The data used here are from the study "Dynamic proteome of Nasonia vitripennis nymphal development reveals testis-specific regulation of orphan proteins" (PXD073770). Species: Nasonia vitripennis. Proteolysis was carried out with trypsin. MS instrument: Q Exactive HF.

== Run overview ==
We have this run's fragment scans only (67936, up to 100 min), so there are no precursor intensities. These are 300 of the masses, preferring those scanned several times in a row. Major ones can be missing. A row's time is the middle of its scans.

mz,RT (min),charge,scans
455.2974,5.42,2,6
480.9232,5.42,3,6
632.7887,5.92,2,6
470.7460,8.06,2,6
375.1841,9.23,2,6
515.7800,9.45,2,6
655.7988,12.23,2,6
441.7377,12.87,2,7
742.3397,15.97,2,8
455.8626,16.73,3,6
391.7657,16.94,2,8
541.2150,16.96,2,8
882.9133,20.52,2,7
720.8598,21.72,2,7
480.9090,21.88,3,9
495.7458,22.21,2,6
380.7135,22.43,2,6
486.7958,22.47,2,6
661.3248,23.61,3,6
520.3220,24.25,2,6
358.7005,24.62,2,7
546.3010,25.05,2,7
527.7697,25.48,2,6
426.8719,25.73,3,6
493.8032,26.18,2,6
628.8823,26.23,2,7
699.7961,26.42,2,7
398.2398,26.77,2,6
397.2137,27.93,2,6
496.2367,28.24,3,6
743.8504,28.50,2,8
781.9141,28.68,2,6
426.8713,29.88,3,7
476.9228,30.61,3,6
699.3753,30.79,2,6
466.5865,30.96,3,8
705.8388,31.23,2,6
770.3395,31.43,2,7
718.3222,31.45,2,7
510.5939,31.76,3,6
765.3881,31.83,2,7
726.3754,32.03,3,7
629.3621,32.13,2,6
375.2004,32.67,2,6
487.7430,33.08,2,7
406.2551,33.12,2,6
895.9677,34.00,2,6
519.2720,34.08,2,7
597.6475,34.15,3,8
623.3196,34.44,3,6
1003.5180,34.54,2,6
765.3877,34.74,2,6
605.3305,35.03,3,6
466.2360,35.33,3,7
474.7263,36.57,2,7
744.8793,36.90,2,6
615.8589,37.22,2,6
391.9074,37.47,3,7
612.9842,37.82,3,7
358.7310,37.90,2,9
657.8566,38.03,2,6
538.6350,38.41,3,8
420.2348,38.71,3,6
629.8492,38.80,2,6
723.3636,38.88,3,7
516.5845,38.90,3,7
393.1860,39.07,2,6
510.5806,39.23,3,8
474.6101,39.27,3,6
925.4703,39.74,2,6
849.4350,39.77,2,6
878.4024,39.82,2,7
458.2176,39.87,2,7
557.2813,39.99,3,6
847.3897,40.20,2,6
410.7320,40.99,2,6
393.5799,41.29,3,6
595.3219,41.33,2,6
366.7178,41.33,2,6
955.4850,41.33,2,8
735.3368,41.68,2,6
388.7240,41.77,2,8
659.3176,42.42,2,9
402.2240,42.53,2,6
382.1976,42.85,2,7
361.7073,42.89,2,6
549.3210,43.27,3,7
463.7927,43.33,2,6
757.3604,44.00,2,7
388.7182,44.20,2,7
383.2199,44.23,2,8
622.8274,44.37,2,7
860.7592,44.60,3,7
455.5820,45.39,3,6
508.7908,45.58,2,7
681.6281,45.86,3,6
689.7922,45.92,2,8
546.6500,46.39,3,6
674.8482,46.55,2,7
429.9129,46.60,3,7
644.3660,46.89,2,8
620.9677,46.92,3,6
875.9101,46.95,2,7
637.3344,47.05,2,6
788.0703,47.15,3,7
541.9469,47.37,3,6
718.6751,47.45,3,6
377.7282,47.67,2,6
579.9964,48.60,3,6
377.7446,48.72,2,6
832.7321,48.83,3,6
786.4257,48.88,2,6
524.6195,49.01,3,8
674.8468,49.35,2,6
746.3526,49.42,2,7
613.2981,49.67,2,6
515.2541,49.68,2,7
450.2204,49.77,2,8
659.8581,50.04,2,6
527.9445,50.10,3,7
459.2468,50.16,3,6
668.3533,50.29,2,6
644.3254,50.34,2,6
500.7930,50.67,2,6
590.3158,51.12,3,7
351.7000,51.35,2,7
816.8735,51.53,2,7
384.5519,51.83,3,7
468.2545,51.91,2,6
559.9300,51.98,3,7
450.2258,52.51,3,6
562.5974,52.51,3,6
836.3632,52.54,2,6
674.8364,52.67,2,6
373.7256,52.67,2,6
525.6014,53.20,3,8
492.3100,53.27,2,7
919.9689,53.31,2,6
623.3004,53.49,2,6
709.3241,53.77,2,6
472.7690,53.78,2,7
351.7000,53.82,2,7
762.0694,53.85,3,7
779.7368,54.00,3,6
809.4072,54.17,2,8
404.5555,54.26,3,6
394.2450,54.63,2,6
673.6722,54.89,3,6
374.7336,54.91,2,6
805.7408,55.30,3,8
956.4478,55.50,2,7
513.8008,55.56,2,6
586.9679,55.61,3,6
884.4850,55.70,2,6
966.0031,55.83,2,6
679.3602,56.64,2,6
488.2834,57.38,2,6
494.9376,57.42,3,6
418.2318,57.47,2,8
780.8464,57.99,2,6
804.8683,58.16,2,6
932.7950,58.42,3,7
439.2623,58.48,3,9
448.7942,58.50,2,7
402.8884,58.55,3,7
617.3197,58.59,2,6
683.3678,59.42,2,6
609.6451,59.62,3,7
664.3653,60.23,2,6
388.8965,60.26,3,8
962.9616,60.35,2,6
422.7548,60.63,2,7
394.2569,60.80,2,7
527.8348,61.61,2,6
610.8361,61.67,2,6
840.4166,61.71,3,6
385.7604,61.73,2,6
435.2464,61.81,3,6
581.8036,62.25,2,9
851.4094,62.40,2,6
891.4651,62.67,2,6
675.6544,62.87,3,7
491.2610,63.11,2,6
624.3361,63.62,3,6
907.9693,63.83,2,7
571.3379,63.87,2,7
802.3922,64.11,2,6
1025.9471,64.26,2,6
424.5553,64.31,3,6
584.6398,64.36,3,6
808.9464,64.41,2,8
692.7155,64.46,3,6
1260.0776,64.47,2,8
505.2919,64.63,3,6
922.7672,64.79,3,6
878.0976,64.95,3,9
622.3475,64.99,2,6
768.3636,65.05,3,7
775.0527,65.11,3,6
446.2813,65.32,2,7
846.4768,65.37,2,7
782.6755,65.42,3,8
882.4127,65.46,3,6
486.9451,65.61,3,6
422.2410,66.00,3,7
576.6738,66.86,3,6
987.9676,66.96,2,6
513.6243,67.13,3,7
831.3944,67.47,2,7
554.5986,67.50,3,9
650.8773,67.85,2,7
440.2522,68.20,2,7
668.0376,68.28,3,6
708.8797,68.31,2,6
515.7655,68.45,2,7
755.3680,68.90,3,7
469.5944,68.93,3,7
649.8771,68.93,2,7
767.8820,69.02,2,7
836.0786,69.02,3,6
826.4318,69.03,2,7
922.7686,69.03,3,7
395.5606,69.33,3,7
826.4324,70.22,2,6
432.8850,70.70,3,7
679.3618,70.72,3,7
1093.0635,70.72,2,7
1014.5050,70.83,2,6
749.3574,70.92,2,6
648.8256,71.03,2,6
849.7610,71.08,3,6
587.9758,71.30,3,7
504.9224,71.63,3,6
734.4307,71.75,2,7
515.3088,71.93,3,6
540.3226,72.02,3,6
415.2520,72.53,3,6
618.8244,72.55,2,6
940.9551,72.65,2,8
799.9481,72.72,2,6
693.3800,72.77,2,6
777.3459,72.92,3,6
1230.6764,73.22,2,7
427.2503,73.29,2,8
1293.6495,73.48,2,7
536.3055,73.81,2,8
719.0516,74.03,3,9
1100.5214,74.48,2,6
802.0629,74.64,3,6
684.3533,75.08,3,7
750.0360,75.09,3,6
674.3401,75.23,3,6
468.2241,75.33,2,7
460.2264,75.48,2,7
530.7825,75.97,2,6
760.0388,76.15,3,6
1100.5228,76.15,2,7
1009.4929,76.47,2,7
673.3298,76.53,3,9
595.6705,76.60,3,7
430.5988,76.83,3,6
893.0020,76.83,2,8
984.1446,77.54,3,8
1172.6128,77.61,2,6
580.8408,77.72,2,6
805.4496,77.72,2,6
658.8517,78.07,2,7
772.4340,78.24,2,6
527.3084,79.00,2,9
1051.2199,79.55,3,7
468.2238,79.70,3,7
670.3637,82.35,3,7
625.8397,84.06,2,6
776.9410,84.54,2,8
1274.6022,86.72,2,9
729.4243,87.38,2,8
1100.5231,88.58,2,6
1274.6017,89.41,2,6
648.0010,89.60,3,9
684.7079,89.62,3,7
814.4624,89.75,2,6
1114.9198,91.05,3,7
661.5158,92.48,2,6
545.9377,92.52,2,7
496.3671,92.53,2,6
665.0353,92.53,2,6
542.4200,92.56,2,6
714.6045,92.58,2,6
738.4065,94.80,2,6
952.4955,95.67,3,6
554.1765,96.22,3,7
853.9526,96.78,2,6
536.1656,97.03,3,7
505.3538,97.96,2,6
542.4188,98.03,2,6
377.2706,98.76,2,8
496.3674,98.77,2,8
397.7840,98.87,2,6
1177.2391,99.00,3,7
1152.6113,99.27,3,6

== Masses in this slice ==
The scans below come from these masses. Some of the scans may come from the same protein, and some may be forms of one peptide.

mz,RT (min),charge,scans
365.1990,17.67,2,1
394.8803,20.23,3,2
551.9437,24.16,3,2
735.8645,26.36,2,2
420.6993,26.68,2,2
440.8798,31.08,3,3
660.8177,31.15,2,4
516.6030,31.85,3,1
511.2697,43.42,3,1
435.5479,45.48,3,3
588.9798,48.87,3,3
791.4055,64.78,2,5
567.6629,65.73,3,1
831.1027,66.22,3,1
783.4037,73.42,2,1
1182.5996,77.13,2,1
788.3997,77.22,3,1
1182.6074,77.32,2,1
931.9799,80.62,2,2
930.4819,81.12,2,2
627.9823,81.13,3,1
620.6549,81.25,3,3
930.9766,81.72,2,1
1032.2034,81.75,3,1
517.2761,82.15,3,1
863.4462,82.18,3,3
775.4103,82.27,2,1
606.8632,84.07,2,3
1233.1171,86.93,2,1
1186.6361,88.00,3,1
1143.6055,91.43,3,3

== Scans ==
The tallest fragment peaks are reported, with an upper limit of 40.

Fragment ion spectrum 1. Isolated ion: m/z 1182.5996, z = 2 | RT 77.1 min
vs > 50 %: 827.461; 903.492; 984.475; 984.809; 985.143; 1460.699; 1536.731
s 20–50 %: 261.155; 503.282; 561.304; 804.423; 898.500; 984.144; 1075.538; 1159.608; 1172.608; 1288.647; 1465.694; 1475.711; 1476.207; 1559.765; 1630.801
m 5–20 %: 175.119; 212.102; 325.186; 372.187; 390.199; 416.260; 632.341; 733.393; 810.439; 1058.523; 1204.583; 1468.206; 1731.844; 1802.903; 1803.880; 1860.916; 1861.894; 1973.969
Candidates:
* KFGLDATAVGDEGGFAPNILENK as its M+1 isotope, confident, 99%
Source protein: Enolase (A0A7M7GCS8)
Assigned peaks: y_7+ at 827.461 | y_14+ at 1460.699 | b_16+ at 1536.731 | b_9+ at 903.492 | y_4+ at 503.282 | y_2+ at 261.155 | y_8+ at 898.500 | b_5+ at 561.304 | b_8+ at 804.423 | y_15+ at 1559.765 | y_12+ at 1288.647 | b_11+ at 1075.538 | y_16+ at 1630.801 | y_11+ at 1159.608 | b_15+ at 1465.694 | y_3+ at 390.199 | b_7+ at 733.393 | y_3-H2O+ at 372.187 | int(PN) at 212.102 | y_18+ at 1802.903 | y_17+ at 1731.844 | y_7-NH3+ at 810.439 | b_11-NH3+ at 1058.523 | int(PNI) at 325.186 | b_6+ at 632.341 | b_19+ at 1860.916 | b_12+ at 1204.583 | b_20+ at 1973.969

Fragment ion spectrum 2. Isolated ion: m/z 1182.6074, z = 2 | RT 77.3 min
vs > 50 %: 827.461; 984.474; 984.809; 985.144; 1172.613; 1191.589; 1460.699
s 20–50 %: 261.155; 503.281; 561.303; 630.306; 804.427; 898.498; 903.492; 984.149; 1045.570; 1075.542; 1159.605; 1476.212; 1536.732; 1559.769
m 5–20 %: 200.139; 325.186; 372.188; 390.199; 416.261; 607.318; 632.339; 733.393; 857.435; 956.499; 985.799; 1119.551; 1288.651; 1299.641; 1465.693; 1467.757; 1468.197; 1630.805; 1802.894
Candidates:
* KFGLDATAVGDEGGFAPNILENK as its M+1 isotope, confident, 99%
Source protein: Enolase (A0A7M7GCS8)
Assigned peaks: y_7+ at 827.461 | y_14+ at 1460.699 | b_9+ at 903.492 | b_16+ at 1536.732 | y_4+ at 503.281 | y_2+ at 261.155 | b_5+ at 561.303 | y_8+ at 898.498 | b_8+ at 804.427 | y_11+ at 1159.605 | y_9+ at 1045.570 | b_11+ at 1075.542 | y_15+ at 1559.769 | y_16+ at 1630.805 | y_12+ at 1288.651 | b_15+ at 1465.693 | y_18+ at 1802.894 | b_7+ at 733.393 | y_3-H2O+ at 372.188 | int(PNI) at 325.186 | y_3+ at 390.199 | b_6+ at 632.339

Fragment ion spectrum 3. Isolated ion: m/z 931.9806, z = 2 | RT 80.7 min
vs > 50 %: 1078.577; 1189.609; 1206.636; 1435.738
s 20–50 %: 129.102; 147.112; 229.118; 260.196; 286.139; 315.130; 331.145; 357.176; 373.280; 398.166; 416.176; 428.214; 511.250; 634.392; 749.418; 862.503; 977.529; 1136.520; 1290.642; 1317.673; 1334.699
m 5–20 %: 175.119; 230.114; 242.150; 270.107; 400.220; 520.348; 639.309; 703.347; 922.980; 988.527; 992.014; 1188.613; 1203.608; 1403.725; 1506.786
Candidates:
* AGIDATQQTDIDNFLLK, confident, 99%
Source protein: Enolase (A0A7M7GCS8)
Assigned peaks: y_9+ at 1078.577 | y_10+ at 1206.636 | y_12+ at 1435.738 | y_10-NH3+ at 1189.609 | b_4+ at 357.176 | y_8+ at 977.529 | y_11-NH3+ at 1317.673 | y_5+ at 634.392 | y_6+ at 749.418 | y_11+ at 1334.699 | y_7+ at 862.503 | y_1+ at 147.112 | y_2+ at 260.196 | y_1-H2O+ at 129.102 | int(DATQ) at 416.176 | b_6-H2O+ at 511.250 | y_3+ at 373.280 | int(GID) at 286.139 | b_5+ at 428.214 | int(ID) at 229.118 | y_13+ at 1506.786 | b_3+ at 242.150 | b_7-H2O+ at 639.309 | a_5+ at 400.220 | y_4+ at 520.348 | p-H2O++ at 922.980 | int(TQ) at 230.114
Looks chimeric with: AVC[Carbamidomethyl]MLSNTTAIAEAWAR [z=2] - y_1+ at 175.119 | b_3+ at 331.145 | y_6+ at 703.347 | y_11+ at 1203.608 | y_12+ at 1290.642 | y_13+ at 1403.725

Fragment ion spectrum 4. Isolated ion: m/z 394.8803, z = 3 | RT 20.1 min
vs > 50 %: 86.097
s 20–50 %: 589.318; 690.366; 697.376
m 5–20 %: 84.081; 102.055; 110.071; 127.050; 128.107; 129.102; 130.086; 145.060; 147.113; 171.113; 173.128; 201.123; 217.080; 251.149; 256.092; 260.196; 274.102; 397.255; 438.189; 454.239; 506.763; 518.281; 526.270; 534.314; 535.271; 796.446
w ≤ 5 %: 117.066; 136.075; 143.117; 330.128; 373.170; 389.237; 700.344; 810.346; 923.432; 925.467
Candidates:
* IGSEVYHHLK, confident, 99%
Source protein: Enolase (A0A7M7GCS8)
Assigned peaks: immonium L/I at 86.097 | y_5+ at 697.376 | int(GSE-H2O) at 256.092 | y_1+ at 147.113 | y_9++ at 535.271 | y_2+ at 260.196 | y_3+ at 397.255 | y_1-H2O+ at 129.102 | y_6+ at 796.446 | y_4+ at 534.314 | int(GSE) at 274.102 | immonium K-NH3 at 84.081 | int(GS) at 145.060 | y_1-NH3+ at 130.086 | immonium E at 102.055 | int(GS-H2O) at 127.050 | y_9-H2O++ at 526.270 | y_8++ at 506.763 | immonium H at 110.071 | int(SE) at 217.080 | int(HL) at 251.149 | int(YHH) at 438.189 | b_2+ at 171.113 | y_7-H2O++ at 454.239 | int(GS-CO) at 117.066 | int(GSEV) at 373.170 | immonium Y at 136.075 | b_8+ at 923.432 | a_2+ at 143.117
Looks chimeric with: VTAEELK [z=2] - b_2+ at 201.123 | y_3+ at 389.237 | y_4+ at 518.281 | y_5+ at 589.318 | y_6+ at 690.366

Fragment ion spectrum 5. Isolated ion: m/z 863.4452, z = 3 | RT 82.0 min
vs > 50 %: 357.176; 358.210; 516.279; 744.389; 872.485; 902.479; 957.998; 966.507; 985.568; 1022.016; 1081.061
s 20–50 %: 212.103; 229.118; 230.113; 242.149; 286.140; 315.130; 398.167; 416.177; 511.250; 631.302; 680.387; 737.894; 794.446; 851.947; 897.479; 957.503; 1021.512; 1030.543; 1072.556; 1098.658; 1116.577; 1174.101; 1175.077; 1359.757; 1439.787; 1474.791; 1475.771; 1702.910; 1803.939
Against scan 3, the neutral mass is about 725.37 Da heavier. The peaks in common include that scan's b_3+ and b_4+. Shifted by that mass: scan 3's y_1+ to 872.485 (y_8+ here), y_2+ to 985.568 (y_9+ here), y_3+ to 1098.658 (y_10+ here), y_5+ to 1359.757 (y_12+ here), y_6+ to 1474.791 (y_13+ here).
Candidates:
* AGIDATQQTDIDNFLLKLDGTPNK, confident, 99%
Source protein: Enolase (A0A7M7GCS8)
Assigned peaks: y_3+ at 358.210 | y_18-NH3++ at 1022.016 | y_16++ at 902.479 | y_19++ at 1081.061 | b_4+ at 357.176 | y_7+ at 744.389 | y_17-NH3++ at 957.998 | y_5+ at 516.279 | y_8+ at 872.485 | y_9+ at 985.568 | y_17++ at 966.507 | y_6+ at 631.302 | y_21++ at 1174.101 | y_18-H2O++ at 1021.512 | y_10+ at 1098.658 | y_20++ at 1116.577 | y_13+ at 1474.791 | int(ID) at 229.118 | int(TQ) at 230.113 | int(GID) at 286.140 | y_12+ at 1359.757 | b_3+ at 242.149 | y_18++ at 1030.543 | b_6-H2O+ at 511.250 | int(PN) at 212.103 | y_17-H2O++ at 957.503 | y_15++ at 851.947 | int(DATQ) at 416.177 | y_14++ at 794.446 | y_19-NH3++ at 1072.556 | y_16+ at 1803.939 | y_13++ at 737.894 | y_15+ at 1702.910 | y_12++ at 680.387

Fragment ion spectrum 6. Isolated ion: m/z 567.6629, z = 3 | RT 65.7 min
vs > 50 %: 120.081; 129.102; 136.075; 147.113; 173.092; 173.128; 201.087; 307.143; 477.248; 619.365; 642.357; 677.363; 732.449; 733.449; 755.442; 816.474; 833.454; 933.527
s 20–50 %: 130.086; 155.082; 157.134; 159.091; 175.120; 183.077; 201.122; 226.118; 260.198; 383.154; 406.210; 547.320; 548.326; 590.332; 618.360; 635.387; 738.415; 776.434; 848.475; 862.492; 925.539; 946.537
Candidates:
* SKLGANAILGVSLAVC[Carbamidomethyl]K, confident, 99%
Source protein: Enolase (A0A7M7GCS8)
Assigned peaks: y_6+ at 677.363 | y_1-H2O+ at 129.102 | y_8+ at 833.454 | y_2+ at 307.143 | int(SL-CO) at 173.128 | b_7+ at 642.357 | y_4+ at 477.248 | y_1+ at 147.113 | b_8+ at 755.442 | y_9+ at 946.537 | y_3+ at 406.210 | int(SL) at 201.122 | y_5+ at 590.332 | b_10+ at 925.539 | y_1-NH3+ at 130.086 | b_8-NH3+ at 738.415 | y_7+ at 776.434 | b_12-H2O++ at 547.320

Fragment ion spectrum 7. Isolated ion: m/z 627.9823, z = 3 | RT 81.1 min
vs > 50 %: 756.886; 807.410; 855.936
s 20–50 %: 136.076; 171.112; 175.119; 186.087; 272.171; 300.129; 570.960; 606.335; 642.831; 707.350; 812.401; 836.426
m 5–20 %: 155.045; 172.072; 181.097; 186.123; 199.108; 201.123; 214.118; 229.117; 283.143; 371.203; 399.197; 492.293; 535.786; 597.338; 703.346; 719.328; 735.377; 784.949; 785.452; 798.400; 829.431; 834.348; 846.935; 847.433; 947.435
Candidates:
* GNPTVEVDLVTENGLFR + a sodium ion in place of a proton (+21.982 Da) (site open), fairly confident, 90%
Source protein: Enolase (A0A7M7GCS8)
Assigned peaks: y_15++ at 855.936 | y_14++ at 807.410 | y_13++ at 756.886 | y_12++ at 707.350 | y_7+ at 836.426 | y_15+++ at 570.960 | y_1+ at 175.119 | int(GL) at 171.112 | y_5+ at 606.335 | y_11++ at 642.831 | int(PT) at 199.108 | b_2+ at 172.072 | y_6+ at 735.377 | b_2-NH3+ at 155.045 | y_15-H2O++ isotope at 847.433 | int(TV) at 201.123 | int(PT-H2O) at 181.097 | y_4+ at 492.293 | y_15-H2O++ at 846.935 | y_14-H2O++ at 798.400 | b_9+ at 947.435 | int(VE) at 229.117

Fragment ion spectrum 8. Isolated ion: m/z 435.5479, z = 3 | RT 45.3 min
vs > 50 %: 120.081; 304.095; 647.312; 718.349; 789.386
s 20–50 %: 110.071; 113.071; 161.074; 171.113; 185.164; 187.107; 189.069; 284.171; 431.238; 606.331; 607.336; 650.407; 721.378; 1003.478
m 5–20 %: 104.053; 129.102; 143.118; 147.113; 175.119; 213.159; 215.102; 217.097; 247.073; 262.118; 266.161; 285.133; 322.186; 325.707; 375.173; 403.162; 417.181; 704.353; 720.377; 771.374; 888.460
Candidates:
* IGMDVAASEFHK, confident, 99%
Source protein: Enolase (A0A7M7GCS8)
Assigned peaks: immonium F at 120.081 | y_7+ at 789.386 | int(GMD) at 304.095 | y_6+ at 718.349 | y_5+ at 647.312 | int(DV-CO) at 187.107 | int(GM-CO) at 161.074 | y_2+ at 284.171 | int(GM) at 189.069 | y_9+ at 1003.478 | b_2+ at 171.113 | y_3+ at 431.238 | immonium H at 110.071 | y_2-H2O+ at 266.161 | int(MD) at 247.073 | int(GMDV) at 403.162 | immonium M at 104.053 | y_8+ at 888.460 | b_4+ at 417.181 | int(DV) at 215.102 | y_1-H2O+ at 129.102 | a_2+ at 143.118 | y_1+ at 147.113 | y_7-H2O+ at 771.374 | int(FH) at 285.133

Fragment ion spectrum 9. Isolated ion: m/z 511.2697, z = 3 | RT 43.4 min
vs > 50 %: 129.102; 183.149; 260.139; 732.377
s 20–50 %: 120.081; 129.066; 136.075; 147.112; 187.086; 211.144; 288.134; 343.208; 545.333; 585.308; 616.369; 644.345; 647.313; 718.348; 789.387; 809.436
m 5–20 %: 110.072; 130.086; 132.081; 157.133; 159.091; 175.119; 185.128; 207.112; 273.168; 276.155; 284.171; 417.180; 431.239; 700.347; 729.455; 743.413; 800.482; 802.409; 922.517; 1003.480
Compared with scan 8, this peptide measures about 227.17 Da heavier. The peaks in common include that scan's y_1+, y_2+, y_3+, y_5+, y_6+, y_7+ and y_9+. Moved by the same mass: scan 8's b_4+ to 644.345 (b_6+ here).
Candidates:
* VKIGMDVAASEFHK, confident, 99%
Source protein: Enolase (A0A7M7GCS8)
Assigned peaks: y_1-H2O+ at 129.102 | y_6+ at 718.348 | y_7+ at 789.387 | b_6+ at 644.345 | y_5+ at 647.313 | b_2-NH3+ at 211.144 | y_1+ at 147.112 | immonium F at 120.081 | immonium H at 110.072 | b_7+ at 743.413 | y_2+ at 284.171 | y_3+ at 431.239 | y_1-NH3+ at 130.086 | y_9+ at 1003.480 | y_6-H2O+ at 700.347 | int(IGMD) at 417.180

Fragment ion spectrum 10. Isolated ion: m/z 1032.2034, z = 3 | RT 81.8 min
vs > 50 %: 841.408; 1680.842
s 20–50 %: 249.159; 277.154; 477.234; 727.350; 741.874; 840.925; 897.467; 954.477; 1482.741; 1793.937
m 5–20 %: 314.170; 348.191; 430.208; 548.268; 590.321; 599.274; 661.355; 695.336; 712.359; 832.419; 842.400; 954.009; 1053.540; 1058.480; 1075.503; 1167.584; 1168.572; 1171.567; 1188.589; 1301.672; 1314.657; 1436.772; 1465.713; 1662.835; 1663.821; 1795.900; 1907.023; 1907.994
Candidates:
* YIAELAGNNEIILPTPAFNVINGGSHAGNK, confident, 99%
Source protein: Enolase (A0A7M7GCS8)
Assigned peaks: y_17+ at 1680.842 | y_15+ at 1482.741 | y_10+ at 954.477 | y_15++ at 741.874 | y_17++ at 840.925 | a_2+ at 249.159 | b_2+ at 277.154 | y_18++ at 897.467 | y_18+ at 1793.937 | y_8+ at 727.350 | b_4+ at 477.234 | b_10+ at 1075.503 | y_12+ at 1167.584 | int(IAE) at 314.170 | b_11+ at 1188.589 | b_3+ at 348.191 | y_17-NH3+ at 1663.821 | b_12+ at 1301.672 | y_13+ at 1314.657 | b_8+ at 832.419 | y_19+ at 1907.023 | y_11+ at 1053.540 | b_11-NH3+ at 1171.567 | int(PAFN) at 430.208 | b_6+ at 661.355 | y_17-H2O+ at 1662.835 | b_5+ at 590.321 | b_10-NH3+ at 1058.480 | y_19++ at 954.009 | y_15-NH3+ at 1465.713

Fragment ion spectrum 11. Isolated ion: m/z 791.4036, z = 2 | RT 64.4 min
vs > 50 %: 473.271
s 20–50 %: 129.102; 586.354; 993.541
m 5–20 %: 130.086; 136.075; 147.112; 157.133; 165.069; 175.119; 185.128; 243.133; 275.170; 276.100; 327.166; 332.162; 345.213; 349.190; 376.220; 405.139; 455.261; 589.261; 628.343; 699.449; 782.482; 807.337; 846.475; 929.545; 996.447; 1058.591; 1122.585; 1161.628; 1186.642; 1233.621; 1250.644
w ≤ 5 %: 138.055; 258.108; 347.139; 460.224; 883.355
Candidates:
* LAM[Oxidation]QEFM[Oxidation]ILPTGAK, confident, 99%
Source protein: Enolase (A0A7M7GCS8)
Assigned peaks: y_5+ at 473.271 | y_6+ at 586.354 | y_9+ at 993.541 | y_1-H2O+ at 129.102 | y_9-CH4SO+ at 929.545 | int(M[Oxidation]Q) at 276.100 | y_10+ at 1122.585 | y_3+ at 275.170 | y_11+ at 1250.644 | y_8+ at 846.475 | b_2+ at 185.128 | b_3+ at 332.162 | y_1+ at 147.112 | y_5-H2O+ at 455.261 | y_10-CH4SO+ at 1058.591 | a_2+ at 157.133 | y_1-NH3+ at 130.086 | b_5+ at 589.261 | y_11-CH4SO+ at 1186.642 | int(PTGA) at 327.166 | y_4+ at 376.220 | y_11-NH3+ at 1233.621 | b_8+ at 996.447 | b_4+ at 460.224 | int(AM[Oxidation]Q) at 347.139 | int(QE) at 258.108

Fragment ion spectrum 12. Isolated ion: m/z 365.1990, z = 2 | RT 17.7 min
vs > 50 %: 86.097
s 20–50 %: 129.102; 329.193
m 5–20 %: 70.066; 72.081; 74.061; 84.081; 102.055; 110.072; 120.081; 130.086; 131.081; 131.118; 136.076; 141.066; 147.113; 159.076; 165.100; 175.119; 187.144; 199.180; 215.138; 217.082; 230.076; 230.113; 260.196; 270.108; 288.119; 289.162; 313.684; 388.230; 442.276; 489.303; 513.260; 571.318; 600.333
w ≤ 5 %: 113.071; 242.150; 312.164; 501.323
Candidates:
* ASEIPGR, confident, 99%
Source protein: Carboxypeptidase Q (A0A7M7Q179)
Assigned peaks: immonium L/I at 86.097 | y_3+ at 329.193 | y_1+ at 175.119 | immonium P at 70.066 | b_3-H2O+ at 270.108 | y_4+ at 442.276 | a_2+ at 131.081 | b_2+ at 159.076 | immonium E at 102.055 | y_5+ at 571.318 | b_2-H2O+ at 141.066 | b_3+ at 288.119 | int(SE) at 217.082 | y_3-NH3+ at 312.164

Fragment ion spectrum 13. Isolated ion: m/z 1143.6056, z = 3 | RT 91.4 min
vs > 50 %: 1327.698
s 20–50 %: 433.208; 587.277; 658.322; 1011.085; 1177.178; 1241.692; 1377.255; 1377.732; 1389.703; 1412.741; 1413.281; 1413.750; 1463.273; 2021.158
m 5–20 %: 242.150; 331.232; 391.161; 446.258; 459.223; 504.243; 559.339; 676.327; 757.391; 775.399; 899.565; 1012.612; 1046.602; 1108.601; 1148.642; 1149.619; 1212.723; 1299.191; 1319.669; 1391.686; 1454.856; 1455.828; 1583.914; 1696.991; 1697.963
Candidates:
* FGLDATAVGDEGGFAPNILENKEALNLILDAIK, confident, 99%
Source protein: Enolase (A0A7M7GCS8)
Assigned peaks: y_25++ at 1327.698 | y_18++ at 1011.085 | y_26++ at 1377.255 | y_18+ at 2021.158 | y_27++ at 1412.741 | b_4+ at 433.208 | b_7-H2O+ at 658.322 | y_22++ at 1177.178 | y_23++ at 1241.692 | b_6-H2O+ at 587.277 | y_28++ at 1463.273 | b_8+ at 775.399 | b_8-H2O+ at 757.391 | y_15+ at 1696.991 | y_19++ at 1046.602 | b_7+ at 676.327 | y_13+ at 1454.856 | y_3+ at 331.232 | y_11+ at 1212.723 | y_24++ at 1299.191 | y_14+ at 1583.914 | y_8+ at 899.565 | y_5+ at 559.339 | y_4+ at 446.258 | b_5+ at 504.243 | y_21++ at 1148.642 | int(EGGF) at 391.161

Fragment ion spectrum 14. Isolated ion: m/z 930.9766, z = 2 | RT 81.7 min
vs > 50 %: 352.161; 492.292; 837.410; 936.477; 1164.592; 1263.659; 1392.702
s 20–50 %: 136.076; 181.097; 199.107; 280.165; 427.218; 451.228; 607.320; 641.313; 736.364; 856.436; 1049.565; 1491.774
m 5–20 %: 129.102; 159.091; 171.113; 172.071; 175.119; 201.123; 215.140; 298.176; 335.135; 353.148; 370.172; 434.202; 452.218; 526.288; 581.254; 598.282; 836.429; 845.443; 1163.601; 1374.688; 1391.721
Compared with scan 7, the neutral mass is about 20.99 Da lighter. Recurring here: scan 7's b_2+, y_1+ and y_4+. Moved by the same mass, divided by the ion's charge: that scan's y_15++ to 845.443.
Candidates:
* GNPTVEVDLVTEN[Deamidated]GLFR, confident, 99%
Source protein: Enolase (A0A7M7GCS8)
Assigned peaks: y_12+ at 1392.702 | y_4+ at 492.292 | y_10+ at 1164.592 | y_7+ at 837.410 | y_11+ at 1263.659 | y_8+ at 936.477 | b_4-H2O+ at 352.161 | y_9+ at 1049.565 | y_5+ at 607.320 | int(PTVE) at 427.218 | b_5-H2O+ at 451.228 | y_13+ at 1491.774 | int(PT-H2O) at 181.097 | int(PT) at 199.107 | int(PTV-H2O) at 280.165 | y_6+ at 736.364 | int(PTVEVD) at 641.313 | y_1+ at 175.119 | y_15-H2O++ at 836.429 | int(GL) at 171.113 | b_5-NH3+ at 452.218 | int(PTVEV) at 526.288 | b_6+ at 598.282 | b_6-NH3+ at 581.254 | b_4+ at 370.172 | b_4-NH3+ at 353.148 | y_15++ at 845.443 | int(PTV) at 298.176 | int(TV) at 201.123 | b_2+ at 172.071 | y_12-H2O+ at 1374.688

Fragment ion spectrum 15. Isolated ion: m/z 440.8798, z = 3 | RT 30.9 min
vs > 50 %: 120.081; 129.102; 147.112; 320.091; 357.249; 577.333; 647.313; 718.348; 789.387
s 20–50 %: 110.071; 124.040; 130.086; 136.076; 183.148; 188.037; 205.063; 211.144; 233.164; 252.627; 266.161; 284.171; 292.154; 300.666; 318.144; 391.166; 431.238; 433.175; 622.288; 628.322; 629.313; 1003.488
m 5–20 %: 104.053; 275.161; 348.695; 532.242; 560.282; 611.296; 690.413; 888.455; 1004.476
Relative to scan 8, the neutral mass is about 16.00 Da heavier. Recurring here: scan 8's y_1+, y_2+, y_3+, y_5+, y_6+, y_7+, y_8+ and y_9+. Moved by the same mass: that scan's b_4+ to 433.175.
Candidates:
* IGM[Oxidation]DVAASEFHK, confident, 99%
Source protein: Enolase (A0A7M7GCS8)
Assigned peaks: immonium F at 120.081 | y_7+ at 789.387 | y_6+ at 718.348 | y_1+ at 147.112 | y_5+ at 647.313 | int(GM[Oxidation]D) at 320.091 | y_1-H2O+ at 129.102 | immonium H at 110.071 | y_9+ at 1003.488 | y_2+ at 284.171 | int(GM[Oxidation]) at 205.063 | y_1-NH3+ at 130.086 | b_3+ at 318.144 | y_3+ at 431.238 | b_4+ at 433.175 | b_5+ at 532.242 | immonium M at 104.053 | y_4+ at 560.282 | y_8+ at 888.455
Looks chimeric with: KHSQFIGYPIK [z=3] - b_2+ at 266.161 | y_3+ at 357.249 | y_5+ at 577.333 | b_5+ at 628.322 | y_6+ at 690.413

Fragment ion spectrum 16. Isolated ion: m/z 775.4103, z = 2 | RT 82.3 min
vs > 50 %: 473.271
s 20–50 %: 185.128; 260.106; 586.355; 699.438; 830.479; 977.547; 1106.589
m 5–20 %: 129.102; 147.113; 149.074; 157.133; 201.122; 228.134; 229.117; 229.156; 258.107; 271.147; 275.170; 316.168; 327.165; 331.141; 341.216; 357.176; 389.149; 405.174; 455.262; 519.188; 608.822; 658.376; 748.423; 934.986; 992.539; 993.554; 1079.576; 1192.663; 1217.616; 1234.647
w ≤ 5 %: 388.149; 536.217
Compared with scan 11, this peptide measures about 31.99 Da lighter. Recurring here: that scan's b_2+, y_1+, y_3+, y_5+ and y_6+.
Candidates:
* LAMQEFMILPTGAK, confident, 99%
Source protein: Enolase (A0A7M7GCS8)
Assigned peaks: y_5+ at 473.271 | y_9+ at 977.547 | y_6+ at 586.355 | y_10+ at 1106.589 | y_8+ at 830.479 | int(MQ) at 260.106 | y_7+ at 699.438 | b_2+ at 185.128 | int(QE) at 258.107 | int(MQE) at 389.149 | y_11-H2O++ at 608.822 | y_11+ at 1234.647 | a_2+ at 157.133 | y_11-NH3+ at 1217.616 | y_7-H2O++ at 341.216 | y_1+ at 147.113 | y_3+ at 275.170 | y_2-NH3+ at 201.122 | y_5-H2O+ at 455.262 | int(QEF) at 405.174 | b_3+ at 316.168 | int(PTGA) at 327.165 | y_1-H2O+ at 129.102 | int(AMQ) at 331.141 | int(MQEF) at 536.217

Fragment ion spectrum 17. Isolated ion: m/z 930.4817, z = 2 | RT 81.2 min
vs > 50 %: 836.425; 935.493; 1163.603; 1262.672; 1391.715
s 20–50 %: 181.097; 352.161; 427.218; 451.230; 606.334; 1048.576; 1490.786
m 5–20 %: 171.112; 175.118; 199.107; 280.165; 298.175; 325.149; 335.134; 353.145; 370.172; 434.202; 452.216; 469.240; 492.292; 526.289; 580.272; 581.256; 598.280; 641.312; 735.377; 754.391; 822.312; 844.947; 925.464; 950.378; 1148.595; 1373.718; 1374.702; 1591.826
Compared with scan 14, the neutral mass is about 0.99 Da lighter. The peaks in common include scan 14's b_4+, b_6+, y_1+ and y_4+. Moved by the same mass: that scan's y_5+ to 606.334, y_6+ to 735.377, y_7+ to 836.425, y_8+ to 935.493, y_9+ to 1048.576.
Candidates:
* GNPTVEVDLVTENGLFR, confident, 99%
Source protein: Enolase (A0A7M7GCS8)
Assigned peaks: y_12+ at 1391.715 | y_10+ at 1163.603 | y_7+ at 836.425 | y_8+ at 935.493 | y_11+ at 1262.672 | y_9+ at 1048.576 | b_4-H2O+ at 352.161 | y_13+ at 1490.786 | int(PTVE) at 427.218 | b_5-H2O+ at 451.230 | y_5+ at 606.334 | int(PT-H2O) at 181.097 | int(PT) at 199.107 | int(PTV-H2O) at 280.165 | y_6+ at 735.377 | int(PTVEVD) at 641.312 | b_5-NH3+ at 452.216 | int(GL) at 171.112 | b_6-NH3+ at 581.256 | b_6+ at 598.280 | y_14+ at 1591.826 | b_4-NH3+ at 353.145 | y_15++ at 844.947 | b_4+ at 370.172 | int(PTVEV) at 526.289 | y_1+ at 175.118 | int(PTV) at 298.175 | b_5+ at 469.240 | y_4+ at 492.292 | b_9+ at 925.464 | b_6-H2O+ at 580.272

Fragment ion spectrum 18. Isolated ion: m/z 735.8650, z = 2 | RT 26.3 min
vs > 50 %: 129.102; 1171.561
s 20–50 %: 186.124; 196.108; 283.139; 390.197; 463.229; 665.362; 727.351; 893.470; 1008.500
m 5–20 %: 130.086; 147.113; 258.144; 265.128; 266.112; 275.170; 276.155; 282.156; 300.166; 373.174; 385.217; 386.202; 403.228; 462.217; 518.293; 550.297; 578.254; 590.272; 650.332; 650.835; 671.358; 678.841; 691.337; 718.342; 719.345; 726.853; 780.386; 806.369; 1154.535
Candidates:
* NGKYDLDFKNEK, confident, 99%
Source protein: Enolase (A0A7M7GCS8)
Assigned peaks: y_1-H2O+ at 129.102 | y_9+ at 1171.561 | y_8+ at 1008.500 | b_3-NH3+ at 283.139 | p-NH3++ at 727.351 | y_5+ at 665.362 | int(GK) at 186.124 | y_3+ at 390.197 | b_4+ at 463.229 | y_7+ at 893.470 | y_6+ at 780.386 | b_3-H2O+ at 282.156 | y_11++ at 678.841 | y_10++ isotope at 650.835 | y_2-H2O+ at 258.144 | b_3+ at 300.166 | y_10++ at 650.332 | y_4+ at 518.293 | y_1+ at 147.113 | b_7+ at 806.369 | b_5+ at 578.254 | b_6+ at 691.337 | p-H2O++ at 726.853 | y_9-NH3+ at 1154.535 | y_2+ at 276.155 | y_3-NH3+ at 373.174 | y_1-NH3+ at 130.086

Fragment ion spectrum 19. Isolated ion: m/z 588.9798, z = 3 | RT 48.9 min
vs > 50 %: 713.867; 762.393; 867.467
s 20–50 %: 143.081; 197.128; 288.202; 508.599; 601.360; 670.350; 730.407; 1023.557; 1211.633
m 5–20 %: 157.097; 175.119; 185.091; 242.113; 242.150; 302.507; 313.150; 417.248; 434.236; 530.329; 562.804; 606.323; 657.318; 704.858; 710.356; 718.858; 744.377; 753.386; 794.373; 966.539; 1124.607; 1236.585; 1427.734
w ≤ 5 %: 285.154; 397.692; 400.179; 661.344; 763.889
Candidates:
* AAVPSGASTGVHEALELR, confident, 99%
Source protein: Enolase (A0A7M7GCS8)
Assigned peaks: y_15++ at 762.393 | y_14++ at 713.867 | y_7+ at 867.467 | y_13++ at 670.350 | y_2+ at 288.202 | y_15+++ at 508.599 | b_2+ at 143.081 | y_6+ at 730.407 | int(VP) at 197.128 | y_9+ at 1023.557 | y_5+ at 601.360 | y_11+ at 1211.633 | b_3+ at 242.150 | y_1+ at 175.119 | y_10+ at 1124.607 | int(PSGA) at 313.150 | y_11++ at 606.323 | int(GV) at 157.097 | int(PS) at 185.091 | y_7++ at 434.236 | int(PSG) at 242.113 | y_4+ at 530.329 | y_15-H2O++ at 753.386 | y_10++ at 562.804 | y_14-H2O++ at 704.858 | y_8+ at 966.539 | y_3+ at 417.248 | int(PSGAS) at 400.179 | y_13-H2O++ at 661.344

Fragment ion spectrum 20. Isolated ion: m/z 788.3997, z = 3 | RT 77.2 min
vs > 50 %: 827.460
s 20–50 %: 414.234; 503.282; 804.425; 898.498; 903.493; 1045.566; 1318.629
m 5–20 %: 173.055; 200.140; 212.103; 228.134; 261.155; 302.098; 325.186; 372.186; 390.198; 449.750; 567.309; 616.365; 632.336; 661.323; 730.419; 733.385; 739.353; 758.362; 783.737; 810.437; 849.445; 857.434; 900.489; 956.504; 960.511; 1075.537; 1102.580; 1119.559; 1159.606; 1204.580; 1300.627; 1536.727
Candidates:
* KFGLDATAVGDEGGFAPNILENK, confident, 99%
Source protein: Enolase (A0A7M7GCS8)
Assigned peaks: y_7+ at 827.460 | y_8+ at 898.498 | b_8+ at 804.425 | y_9+ at 1045.566 | y_4+ at 503.282 | b_9+ at 903.493 | y_7++ at 414.234 | b_14+ at 1318.629 | y_11+ at 1159.606 | b_11+ at 1075.537 | y_2+ at 261.155 | int(PN) at 212.103 | int(PNI) at 325.186 | y_10+ at 1102.580 | y_3+ at 390.198 | b_16+ at 1536.727 | int(NI-CO) at 200.140 | y_3-H2O+ at 372.186 | b_7+ at 733.385 | y_7-NH3+ at 810.437 | int(PNILE) at 567.309 | b_12+ at 1204.580 | int(GD) at 173.055 | int(NI) at 228.134 | b_10+ at 960.511 | y_8++ at 449.750 | b_6+ at 632.336 | int(GDE) at 302.098 | y_5+ at 616.365

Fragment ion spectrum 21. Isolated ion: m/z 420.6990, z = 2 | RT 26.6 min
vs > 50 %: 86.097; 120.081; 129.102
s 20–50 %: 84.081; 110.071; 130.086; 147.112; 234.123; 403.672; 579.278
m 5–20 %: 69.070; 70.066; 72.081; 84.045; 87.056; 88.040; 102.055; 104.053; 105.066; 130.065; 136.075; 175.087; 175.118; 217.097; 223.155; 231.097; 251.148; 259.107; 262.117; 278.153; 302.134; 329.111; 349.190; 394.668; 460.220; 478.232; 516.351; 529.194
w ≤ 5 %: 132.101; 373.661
Candidates:
* NFTEAMK, confident, 99%
Source protein: Enolase (A0A7M7GCS8)
Assigned peaks: y_1-H2O+ at 129.102 | immonium F at 120.081 | a_2+ at 234.123 | y_1+ at 147.112 | immonium K-NH3 at 84.081 | y_5+ at 579.278 | y_1-NH3+ at 130.086 | y_2+ at 278.153 | y_4+ at 478.232 | y_3+ at 349.190 | a_1+ at 87.056 | int(TEA) at 302.134 | immonium E at 102.055 | immonium M at 104.053 | y_4-H2O+ at 460.220 | immonium E-H2O at 84.045 | b_2+ at 262.117

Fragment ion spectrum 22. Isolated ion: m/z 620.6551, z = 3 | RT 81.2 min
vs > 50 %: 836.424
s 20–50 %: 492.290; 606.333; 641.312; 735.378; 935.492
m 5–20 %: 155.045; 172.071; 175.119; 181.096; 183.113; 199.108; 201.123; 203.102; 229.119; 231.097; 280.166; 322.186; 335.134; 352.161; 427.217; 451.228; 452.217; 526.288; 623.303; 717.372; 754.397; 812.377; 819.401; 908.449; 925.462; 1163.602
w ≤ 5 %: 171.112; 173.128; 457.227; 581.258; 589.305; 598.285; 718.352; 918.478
Same neutral mass as scan 17, at another charge and at about the same time. Recurring here: scan 17's b_9+, y_1+, y_4+, y_5+, y_6+, y_7+, y_8+ and y_10+.
Candidates:
* GNPTVEVDLVTENGLFR, confident, 99%
Source protein: Enolase (A0A7M7GCS8)
Assigned peaks: y_7+ at 836.424 | y_5+ at 606.333 | y_6+ at 735.378 | int(PTVEVD) at 641.312 | y_8+ at 935.492 | y_4+ at 492.290 | b_2+ at 172.071 | int(PTVE) at 427.217 | y_1+ at 175.119 | b_2-NH3+ at 155.045 | int(TE-CO) at 203.102 | int(TV) at 201.123 | y_2+ at 322.186 | y_7-NH3+ at 819.401 | int(VE) at 229.119 | int(PTVEV) at 526.288 | int(PT-H2O) at 181.096 | y_10+ at 1163.602 | b_8+ at 812.377 | b_5-H2O+ at 451.228 | int(TE) at 231.097 | int(TV-H2O) at 183.113 | b_9+ at 925.462 | b_5-NH3+ at 452.217 | b_4-H2O+ at 352.161 | int(PT) at 199.108 | y_6-H2O+ at 717.372 | b_6-NH3+ at 581.258 | y_6-NH3+ at 718.352 | int(TV-CO) at 173.128 | int(EVDL) at 457.227 | int(GL) at 171.112 | y_5-NH3+ at 589.305 | b_6+ at 598.285

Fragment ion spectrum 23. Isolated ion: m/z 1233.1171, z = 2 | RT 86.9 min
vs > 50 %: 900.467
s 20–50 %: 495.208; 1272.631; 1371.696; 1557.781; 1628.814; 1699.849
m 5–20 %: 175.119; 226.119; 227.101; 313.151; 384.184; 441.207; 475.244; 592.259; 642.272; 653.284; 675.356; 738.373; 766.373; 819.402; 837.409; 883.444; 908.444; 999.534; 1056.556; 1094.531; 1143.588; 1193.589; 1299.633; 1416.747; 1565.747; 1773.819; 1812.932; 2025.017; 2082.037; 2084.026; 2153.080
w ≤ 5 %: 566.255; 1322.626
Candidates:
* SPQAGPDIAAWVESGVPGASLWNR, confident, 99%
Source protein: Carboxypeptidase Q (A0A7M7Q179)
Assigned peaks: y_8+ at 900.467 | y_16+ at 1699.849 | y_14+ at 1557.781 | y_12+ at 1272.631 | y_15+ at 1628.814 | y_13+ at 1371.696 | y_11+ at 1143.588 | y_20+ at 2082.037 | y_10+ at 1056.556 | y_19+ at 2025.017 | b_16+ at 1565.747 | y_5+ at 675.356 | b_4+ at 384.184 | b_10+ at 908.444 | b_5+ at 441.207 | b_8+ at 766.373 | b_9+ at 837.409 | b_11+ at 1094.531 | y_1+ at 175.119 | b_12+ at 1193.589 | b_7+ at 653.284 | int(PQ) at 226.119 | y_3+ at 475.244 | y_17+ at 1812.932 | y_9+ at 999.534 | y_8-NH3+ at 883.444 | y_21+ at 2153.080 | b_9-H2O+ at 819.402 | a_8+ at 738.373 | b_3+ at 313.151 | b_13+ at 1322.626 | int(PQAGPD) at 566.255

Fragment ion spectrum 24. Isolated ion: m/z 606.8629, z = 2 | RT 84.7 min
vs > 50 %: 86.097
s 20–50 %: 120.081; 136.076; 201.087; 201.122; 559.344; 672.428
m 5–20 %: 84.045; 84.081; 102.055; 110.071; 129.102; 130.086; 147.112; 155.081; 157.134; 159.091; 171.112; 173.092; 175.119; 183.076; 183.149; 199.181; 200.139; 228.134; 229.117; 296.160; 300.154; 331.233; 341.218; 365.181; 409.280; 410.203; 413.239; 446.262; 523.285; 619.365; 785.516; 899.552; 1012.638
Against scan 13, this peptide measures about 2216.08 Da lighter. Recurring here: scan 13's y_3+, y_4+, y_5+ and y_8+.
Candidates:
* EALNLILDAIK, confident, 99%
Source protein: Enolase (A0A7M7GCS8)
Assigned peaks: immonium L/I at 86.097 | y_6+ at 672.428 | y_5+ at 559.344 | b_2+ at 201.087 | int(LD-CO) at 201.122 | y_1-H2O+ at 129.102 | int(LN) at 228.134 | y_8+ at 899.552 | y_1+ at 147.112 | y_7+ at 785.516 | int(LD) at 229.117 | a_2+ at 173.092 | b_5-H2O+ at 523.285 | a_1+ at 102.055 | y_4+ at 446.262 | immonium K-NH3 at 84.081 | b_4-H2O+ at 410.203 | y_1-NH3+ at 130.086 | b_2-H2O+ at 183.076 | y_3+ at 331.233 | int(ILDA) at 413.239 | immonium E-H2O at 84.045 | int(LN-CO) at 200.139 | b_3-H2O+ at 296.160 | int(LNL) at 341.218 | int(LDA) at 300.154 | y_9+ at 1012.638

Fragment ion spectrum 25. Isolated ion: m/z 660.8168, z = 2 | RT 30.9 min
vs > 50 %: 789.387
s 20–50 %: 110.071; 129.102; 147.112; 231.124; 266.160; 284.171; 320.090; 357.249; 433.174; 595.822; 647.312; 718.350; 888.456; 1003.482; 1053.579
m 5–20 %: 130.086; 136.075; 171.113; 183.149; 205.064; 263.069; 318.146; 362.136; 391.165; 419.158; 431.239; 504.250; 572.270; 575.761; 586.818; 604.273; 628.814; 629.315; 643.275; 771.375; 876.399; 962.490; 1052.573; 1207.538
The same neutral mass as scan 15, in a different charge state and at about the same time. The peaks in common include that scan's y_1+, y_2+, y_3+, y_5+, y_6+, y_7+, y_8+ and y_9+.
Candidates:
* IGM[Oxidation]DVAASEFHK, confident, 99%
Source protein: Enolase (A0A7M7GCS8)
Assigned peaks: y_7+ at 789.387 | y_1-H2O+ at 129.102 | y_6+ at 718.350 | y_1+ at 147.112 | y_9+ at 1003.482 | immonium H at 110.071 | int(GM[Oxidation]D) at 320.090 | b_4+ at 433.174 | y_5+ at 647.312 | y_2+ at 284.171 | y_8+ at 888.456 | y_2-H2O+ at 266.160 | y_11++ at 604.273 | y_1-NH3+ at 130.086 | int(M[Oxidation]D) at 263.069 | b_2+ at 171.113 | int(GM[Oxidation]DV) at 419.158 | y_3+ at 431.239 | p-CH4SO++ isotope at 629.315 | int(GM[Oxidation]) at 205.064 | b_3+ at 318.146 | int(M[Oxidation]DV) at 362.136 | p-CH4SO++ at 628.814 | y_11+ at 1207.538 | y_11-CH4SO++ at 572.270 | y_10++ at 575.761 | y_7-H2O+ at 771.375

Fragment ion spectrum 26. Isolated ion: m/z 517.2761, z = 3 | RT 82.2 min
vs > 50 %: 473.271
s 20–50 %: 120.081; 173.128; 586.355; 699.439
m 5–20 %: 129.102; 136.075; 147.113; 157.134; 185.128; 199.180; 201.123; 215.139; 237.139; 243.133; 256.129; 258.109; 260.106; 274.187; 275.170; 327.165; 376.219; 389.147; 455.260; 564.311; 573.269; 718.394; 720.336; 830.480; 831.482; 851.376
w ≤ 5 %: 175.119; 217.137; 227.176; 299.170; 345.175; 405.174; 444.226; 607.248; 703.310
Same neutral mass as scan 16, in a different charge state and at about the same time. The peaks in common include that scan's b_2+, y_1+, y_3+, y_5+, y_6+, y_7+ and y_8+.
Candidates:
* LAMQEFMILPTGAK, confident, 99%
Source protein: Enolase (A0A7M7GCS8)
Assigned peaks: y_5+ at 473.271 | immonium F at 120.081 | y_6+ at 586.355 | y_7+ at 699.439 | b_6+ at 720.336 | y_3+ at 275.170 | int(PTGA) at 327.165 | y_4+ at 376.219 | b_5+ at 573.269 | y_8+ at 830.480 | y_1-H2O+ at 129.102 | y_5++ at 237.139 | y_1+ at 147.113 | y_5-H2O+ at 455.260 | y_2-NH3+ at 201.123 | b_7+ at 851.376 | int(IL-CO) at 199.180 | int(MQ) at 260.106 | a_2+ at 157.134 | b_2+ at 185.128 | int(MQE) at 389.147 | int(QE) at 258.109 | int(PTG) at 256.129 | b_4+ at 444.226 | int(QEF) at 405.174 | b_6-NH3+ at 703.310 | int(IL) at 227.176

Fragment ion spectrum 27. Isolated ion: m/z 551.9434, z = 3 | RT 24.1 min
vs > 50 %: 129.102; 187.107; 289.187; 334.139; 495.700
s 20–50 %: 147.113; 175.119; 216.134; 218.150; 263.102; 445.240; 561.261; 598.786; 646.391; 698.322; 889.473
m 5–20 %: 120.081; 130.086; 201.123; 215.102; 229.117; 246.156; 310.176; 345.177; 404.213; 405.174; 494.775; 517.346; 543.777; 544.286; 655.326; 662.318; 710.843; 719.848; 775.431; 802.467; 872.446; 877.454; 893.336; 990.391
Candidates:
* SKELGLDNVHGEEAR, confident, 99%
Source protein: Carboxypeptidase Q (A0A7M7Q179)
Assigned peaks: y_6+ at 698.322 | y_5+ at 561.261 | y_11++ at 598.786 | y_1+ at 175.119 | b_2+ at 216.134 | y_12++ at 655.326 | y_13++ at 719.848 | y_2+ at 246.156 | y_13-H2O++ at 710.843 | b_3+ at 345.177

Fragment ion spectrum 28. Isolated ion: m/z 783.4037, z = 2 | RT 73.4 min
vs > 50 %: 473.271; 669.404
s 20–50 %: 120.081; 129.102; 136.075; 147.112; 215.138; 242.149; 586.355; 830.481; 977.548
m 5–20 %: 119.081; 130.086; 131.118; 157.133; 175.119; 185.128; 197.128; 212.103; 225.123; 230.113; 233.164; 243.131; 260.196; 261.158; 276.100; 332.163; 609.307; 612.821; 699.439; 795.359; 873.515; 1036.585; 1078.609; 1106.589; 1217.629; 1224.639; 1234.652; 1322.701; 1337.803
Against scan 11, this peptide measures about 16.00 Da lighter. The peaks in common include scan 11's b_2+, b_3+, y_1+, y_5+ and y_6+. Moved by the same mass: that scan's y_8+ to 830.481, y_9+ to 977.548, y_10+ to 1106.589, y_11+ to 1234.652.
Candidates:
* LAM[Oxidation]QEFMILPTGAK, confident, 99%
Source protein: Enolase (A0A7M7GCS8)
Assigned peaks: y_5+ at 473.271 | y_9+ at 977.548 | y_6+ at 586.355 | immonium F at 120.081 | y_1-H2O+ at 129.102 | y_8+ at 830.481 | y_1+ at 147.112 | y_10+ at 1106.589 | y_7+ at 699.439 | b_2+ at 185.128 | int(M[Oxidation]Q) at 276.100 | y_11+ at 1234.652 | int(TGA) at 230.113 | y_11-NH3+ at 1217.629 | y_1-NH3+ at 130.086 | b_3+ at 332.163 | int(TGA-H2O) at 212.103 | a_2+ at 157.133

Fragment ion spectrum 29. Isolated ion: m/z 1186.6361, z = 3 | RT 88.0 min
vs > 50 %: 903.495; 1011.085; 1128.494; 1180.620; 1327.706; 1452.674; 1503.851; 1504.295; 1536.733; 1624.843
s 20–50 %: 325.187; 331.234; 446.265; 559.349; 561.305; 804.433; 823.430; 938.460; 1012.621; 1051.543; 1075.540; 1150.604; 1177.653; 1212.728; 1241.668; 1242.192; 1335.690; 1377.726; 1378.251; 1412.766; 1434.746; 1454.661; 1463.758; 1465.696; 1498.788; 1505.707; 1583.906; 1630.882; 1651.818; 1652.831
Candidates:
* KFGLDATAVGDEGGFAPNILENKEALNLILDAIK as its M+1 isotope, fairly confident, 90%
Source protein: Enolase (A0A7M7GCS8)
Assigned peaks: b_16+ at 1536.733 | b_9+ at 903.495 | y_18++ at 1011.085 | y_25++ at 1327.706 | p-NH3+++ at 1180.620 | y_11+ at 1212.728 | int(PNI) at 325.187 | b_15+ at 1465.696 | y_3+ at 331.234 | b_5+ at 561.305 | b_11+ at 1075.540 | y_5+ at 559.349 | y_29++ at 1498.788 | y_4+ at 446.265 | y_14+ at 1583.906 | b_28-NH3++ at 1434.746 | b_8+ at 804.433 | y_23++ at 1241.668 | y_27++ at 1412.766

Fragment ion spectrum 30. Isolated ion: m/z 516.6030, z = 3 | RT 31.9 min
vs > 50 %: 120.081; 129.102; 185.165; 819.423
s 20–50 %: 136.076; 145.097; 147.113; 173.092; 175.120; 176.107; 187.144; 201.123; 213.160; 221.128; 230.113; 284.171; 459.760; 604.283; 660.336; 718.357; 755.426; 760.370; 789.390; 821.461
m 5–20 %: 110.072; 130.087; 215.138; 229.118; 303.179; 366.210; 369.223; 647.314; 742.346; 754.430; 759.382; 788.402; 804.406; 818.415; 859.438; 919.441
Against scan 9, this peptide measures about 16.00 Da heavier. The peaks in common include that scan's y_1+, y_2+, y_5+, y_6+ and y_7+. Moved by the same mass: scan 9's b_6+ to 660.336.
Candidates:
* VKIGM[Oxidation]DVAASEFHK, confident, 98%
Source protein: Enolase (A0A7M7GCS8)
Assigned peaks: y_1-H2O+ at 129.102 | immonium F at 120.081 | y_7+ at 789.390 | y_6+ at 718.357 | b_6+ at 660.336 | y_1+ at 147.113 | y_11++ at 604.283 | int(AAS) at 230.113 | y_2+ at 284.171 | y_5+ at 647.314 | immonium H at 110.072 | y_1-NH3+ at 130.087

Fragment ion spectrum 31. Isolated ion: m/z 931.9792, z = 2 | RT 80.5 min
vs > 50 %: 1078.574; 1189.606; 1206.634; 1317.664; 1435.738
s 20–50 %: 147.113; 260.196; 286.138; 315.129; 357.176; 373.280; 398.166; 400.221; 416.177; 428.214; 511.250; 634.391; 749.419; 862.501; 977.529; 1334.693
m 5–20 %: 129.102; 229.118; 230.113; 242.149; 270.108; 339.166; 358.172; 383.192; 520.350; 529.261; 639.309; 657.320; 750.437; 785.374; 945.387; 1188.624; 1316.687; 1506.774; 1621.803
Same precursor as scan 3 and at about the same time. The peaks in common include scan 3's y_6+, y_7+, y_8+, y_9+, y_10+, y_11+, y_12+ and y_13+.
Candidates:
* AGIDATQQTDIDNFLLK, confident, 99%
Source protein: Enolase (A0A7M7GCS8)
Assigned peaks: y_9+ at 1078.574 | y_10+ at 1206.634 | y_12+ at 1435.738 | y_11-NH3+ at 1317.664 | y_10-NH3+ at 1189.606 | y_8+ at 977.529 | y_6+ at 749.419 | y_5+ at 634.391 | b_4+ at 357.176 | y_11+ at 1334.693 | y_2+ at 260.196 | y_7+ at 862.501 | y_3+ at 373.280 | b_6-H2O+ at 511.250 | int(DATQ) at 416.177 | y_1+ at 147.113 | b_5+ at 428.214 | a_5+ at 400.221 | int(GID) at 286.138 | y_10-H2O+ at 1188.624 | b_7-H2O+ at 639.309 | y_4+ at 520.350 | b_6+ at 529.261 | int(TQ) at 230.113 | y_14+ at 1621.803 | b_3+ at 242.149 | y_13+ at 1506.774 | int(TQQ) at 358.172 | int(ID) at 229.118 | y_11-H2O+ at 1316.687 | b_8+ at 785.374 | b_7+ at 657.320 | b_4-H2O+ at 339.166 | y_1-H2O+ at 129.102

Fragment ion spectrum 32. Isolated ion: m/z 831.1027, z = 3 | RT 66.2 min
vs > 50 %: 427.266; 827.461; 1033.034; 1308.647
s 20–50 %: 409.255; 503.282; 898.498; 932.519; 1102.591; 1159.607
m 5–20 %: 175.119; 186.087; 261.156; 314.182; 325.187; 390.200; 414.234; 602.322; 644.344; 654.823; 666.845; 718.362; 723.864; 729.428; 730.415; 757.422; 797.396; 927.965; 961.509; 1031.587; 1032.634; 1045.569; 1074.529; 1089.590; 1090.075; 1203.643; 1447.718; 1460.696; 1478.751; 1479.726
Against scan 20, the neutral mass is about 128.11 Da heavier. Recurring here: that scan's y_3+, y_4+, y_7+, y_7++, y_8+, y_9+, y_10+ and y_11+. Shifted by that mass: scan 20's b_8+ to 932.519 (b_9+ here), b_9+ to 1031.587 (b_10+ here), b_11+ to 1203.643 (b_12+ here).
Candidates:
* KKFGLDATAVGDEGGFAPNILENK, confident, 99%
Source protein: Enolase (A0A7M7GCS8)
Assigned peaks: y_7+ at 827.461 | y_8+ at 898.498 | y_11+ at 1159.607 | b_9+ at 932.519 | y_4+ at 503.282 | y_10+ at 1102.591 | b_10+ at 1031.587 | y_7++ at 414.234 | y_14+ at 1460.696 | b_12++ at 602.322 | y_9+ at 1045.569 | y_2+ at 261.156 | y_3+ at 390.200 | y_6+ at 730.415 | b_12+ at 1203.643 | b_16++ at 797.396 | b_15++ at 723.864 | int(PNI) at 325.187 | b_13++ at 666.845
Looks chimeric with: GQKIPIFSAAGLPHNEIAAQIC[Carbamidomethyl]R [z=3] - y_1+ at 175.119 | b_2+ at 186.087 | b_3+ at 314.182 | b_4+ at 427.266 | y_6+ at 718.362 | y_9+ at 1074.529 | y_11+ at 1308.647 | y_13+ at 1478.751

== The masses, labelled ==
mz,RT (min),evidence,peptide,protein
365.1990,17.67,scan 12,ASEIPGR,Carboxypeptidase Q (A0A7M7Q179)
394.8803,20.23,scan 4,IGSEVYHHLK,Enolase (A0A7M7GCS8)
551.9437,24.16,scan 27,SKELGLDNVHGEEAR,Carboxypeptidase Q (A0A7M7Q179)
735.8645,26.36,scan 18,NGKYDLDFKNEK,Enolase (A0A7M7GCS8)
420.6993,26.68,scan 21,NFTEAMK,Enolase (A0A7M7GCS8)
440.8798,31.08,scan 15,IGM[Oxidation]DVAASEFHK,Enolase (A0A7M7GCS8)
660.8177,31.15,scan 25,IGM[Oxidation]DVAASEFHK,Enolase (A0A7M7GCS8)
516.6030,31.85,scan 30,VKIGM[Oxidation]DVAASEFHK,Enolase (A0A7M7GCS8)
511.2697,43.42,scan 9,VKIGMDVAASEFHK,Enolase (A0A7M7GCS8)
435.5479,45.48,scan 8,IGMDVAASEFHK,Enolase (A0A7M7GCS8)
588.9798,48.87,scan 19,AAVPSGASTGVHEALELR,Enolase (A0A7M7GCS8)
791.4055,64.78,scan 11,LAM[Oxidation]QEFM[Oxidation]ILPTGAK,Enolase (A0A7M7GCS8)
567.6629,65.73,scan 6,SKLGANAILGVSLAVC[Carbamidomethyl]K,Enolase (A0A7M7GCS8)
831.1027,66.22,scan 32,KKFGLDATAVGDEGGFAPNILENK,Enolase (A0A7M7GCS8)
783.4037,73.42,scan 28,LAM[Oxidation]QEFMILPTGAK,Enolase (A0A7M7GCS8)
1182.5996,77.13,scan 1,KFGLDATAVGDEGGFAPNILENK as its M+1 isotope,Enolase (A0A7M7GCS8)
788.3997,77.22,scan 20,KFGLDATAVGDEGGFAPNILENK,Enolase (A0A7M7GCS8)
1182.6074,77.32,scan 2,KFGLDATAVGDEGGFAPNILENK as its M+1 isotope,Enolase (A0A7M7GCS8)
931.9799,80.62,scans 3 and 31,AGIDATQQTDIDNFLLK,Enolase (A0A7M7GCS8)
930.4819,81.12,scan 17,GNPTVEVDLVTENGLFR,Enolase (A0A7M7GCS8)
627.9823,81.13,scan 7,GNPTVEVDLVTENGLFR with a sodium ion in place of a proton (+21.982 Da); the site is not settled,Enolase (A0A7M7GCS8)
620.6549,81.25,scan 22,GNPTVEVDLVTENGLFR,Enolase (A0A7M7GCS8)
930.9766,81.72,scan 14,GNPTVEVDLVTEN[Deamidated]GLFR,Enolase (A0A7M7GCS8)
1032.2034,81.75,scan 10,YIAELAGNNEIILPTPAFNVINGGSHAGNK,Enolase (A0A7M7GCS8)
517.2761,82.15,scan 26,LAMQEFMILPTGAK,Enolase (A0A7M7GCS8)
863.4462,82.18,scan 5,AGIDATQQTDIDNFLLKLDGTPNK,Enolase (A0A7M7GCS8)
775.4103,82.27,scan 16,LAMQEFMILPTGAK,Enolase (A0A7M7GCS8)
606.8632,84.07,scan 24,EALNLILDAIK,Enolase (A0A7M7GCS8)
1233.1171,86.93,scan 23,SPQAGPDIAAWVESGVPGASLWNR,Carboxypeptidase Q (A0A7M7Q179)
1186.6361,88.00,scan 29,KFGLDATAVGDEGGFAPNILENKEALNLILDAIK as its M+1 isotope,Enolase (A0A7M7GCS8)
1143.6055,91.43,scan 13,FGLDATAVGDEGGFAPNILENKEALNLILDAIK,Enolase (A0A7M7GCS8)

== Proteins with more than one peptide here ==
- Scans 1, 2, 3, 4, 5, 6, 7, 8, 9, 10, 11, 13, 14, 15, 16, 17, 18, 19, 20, 21, 22, 24, 25, 26, 28, 29, 30, 31 and 32: 17 peptides of Enolase (A0A7M7GCS8). These scans cover residues 82-116, 146-186, 199-259, 264-298 and 306-331 of its 500 residues.
- Scans 12, 23 and 27: 3 peptides of Carboxypeptidase Q (A0A7M7Q179). These scans cover residues 395-409, 463-469 and 703-726 of its 784 residues.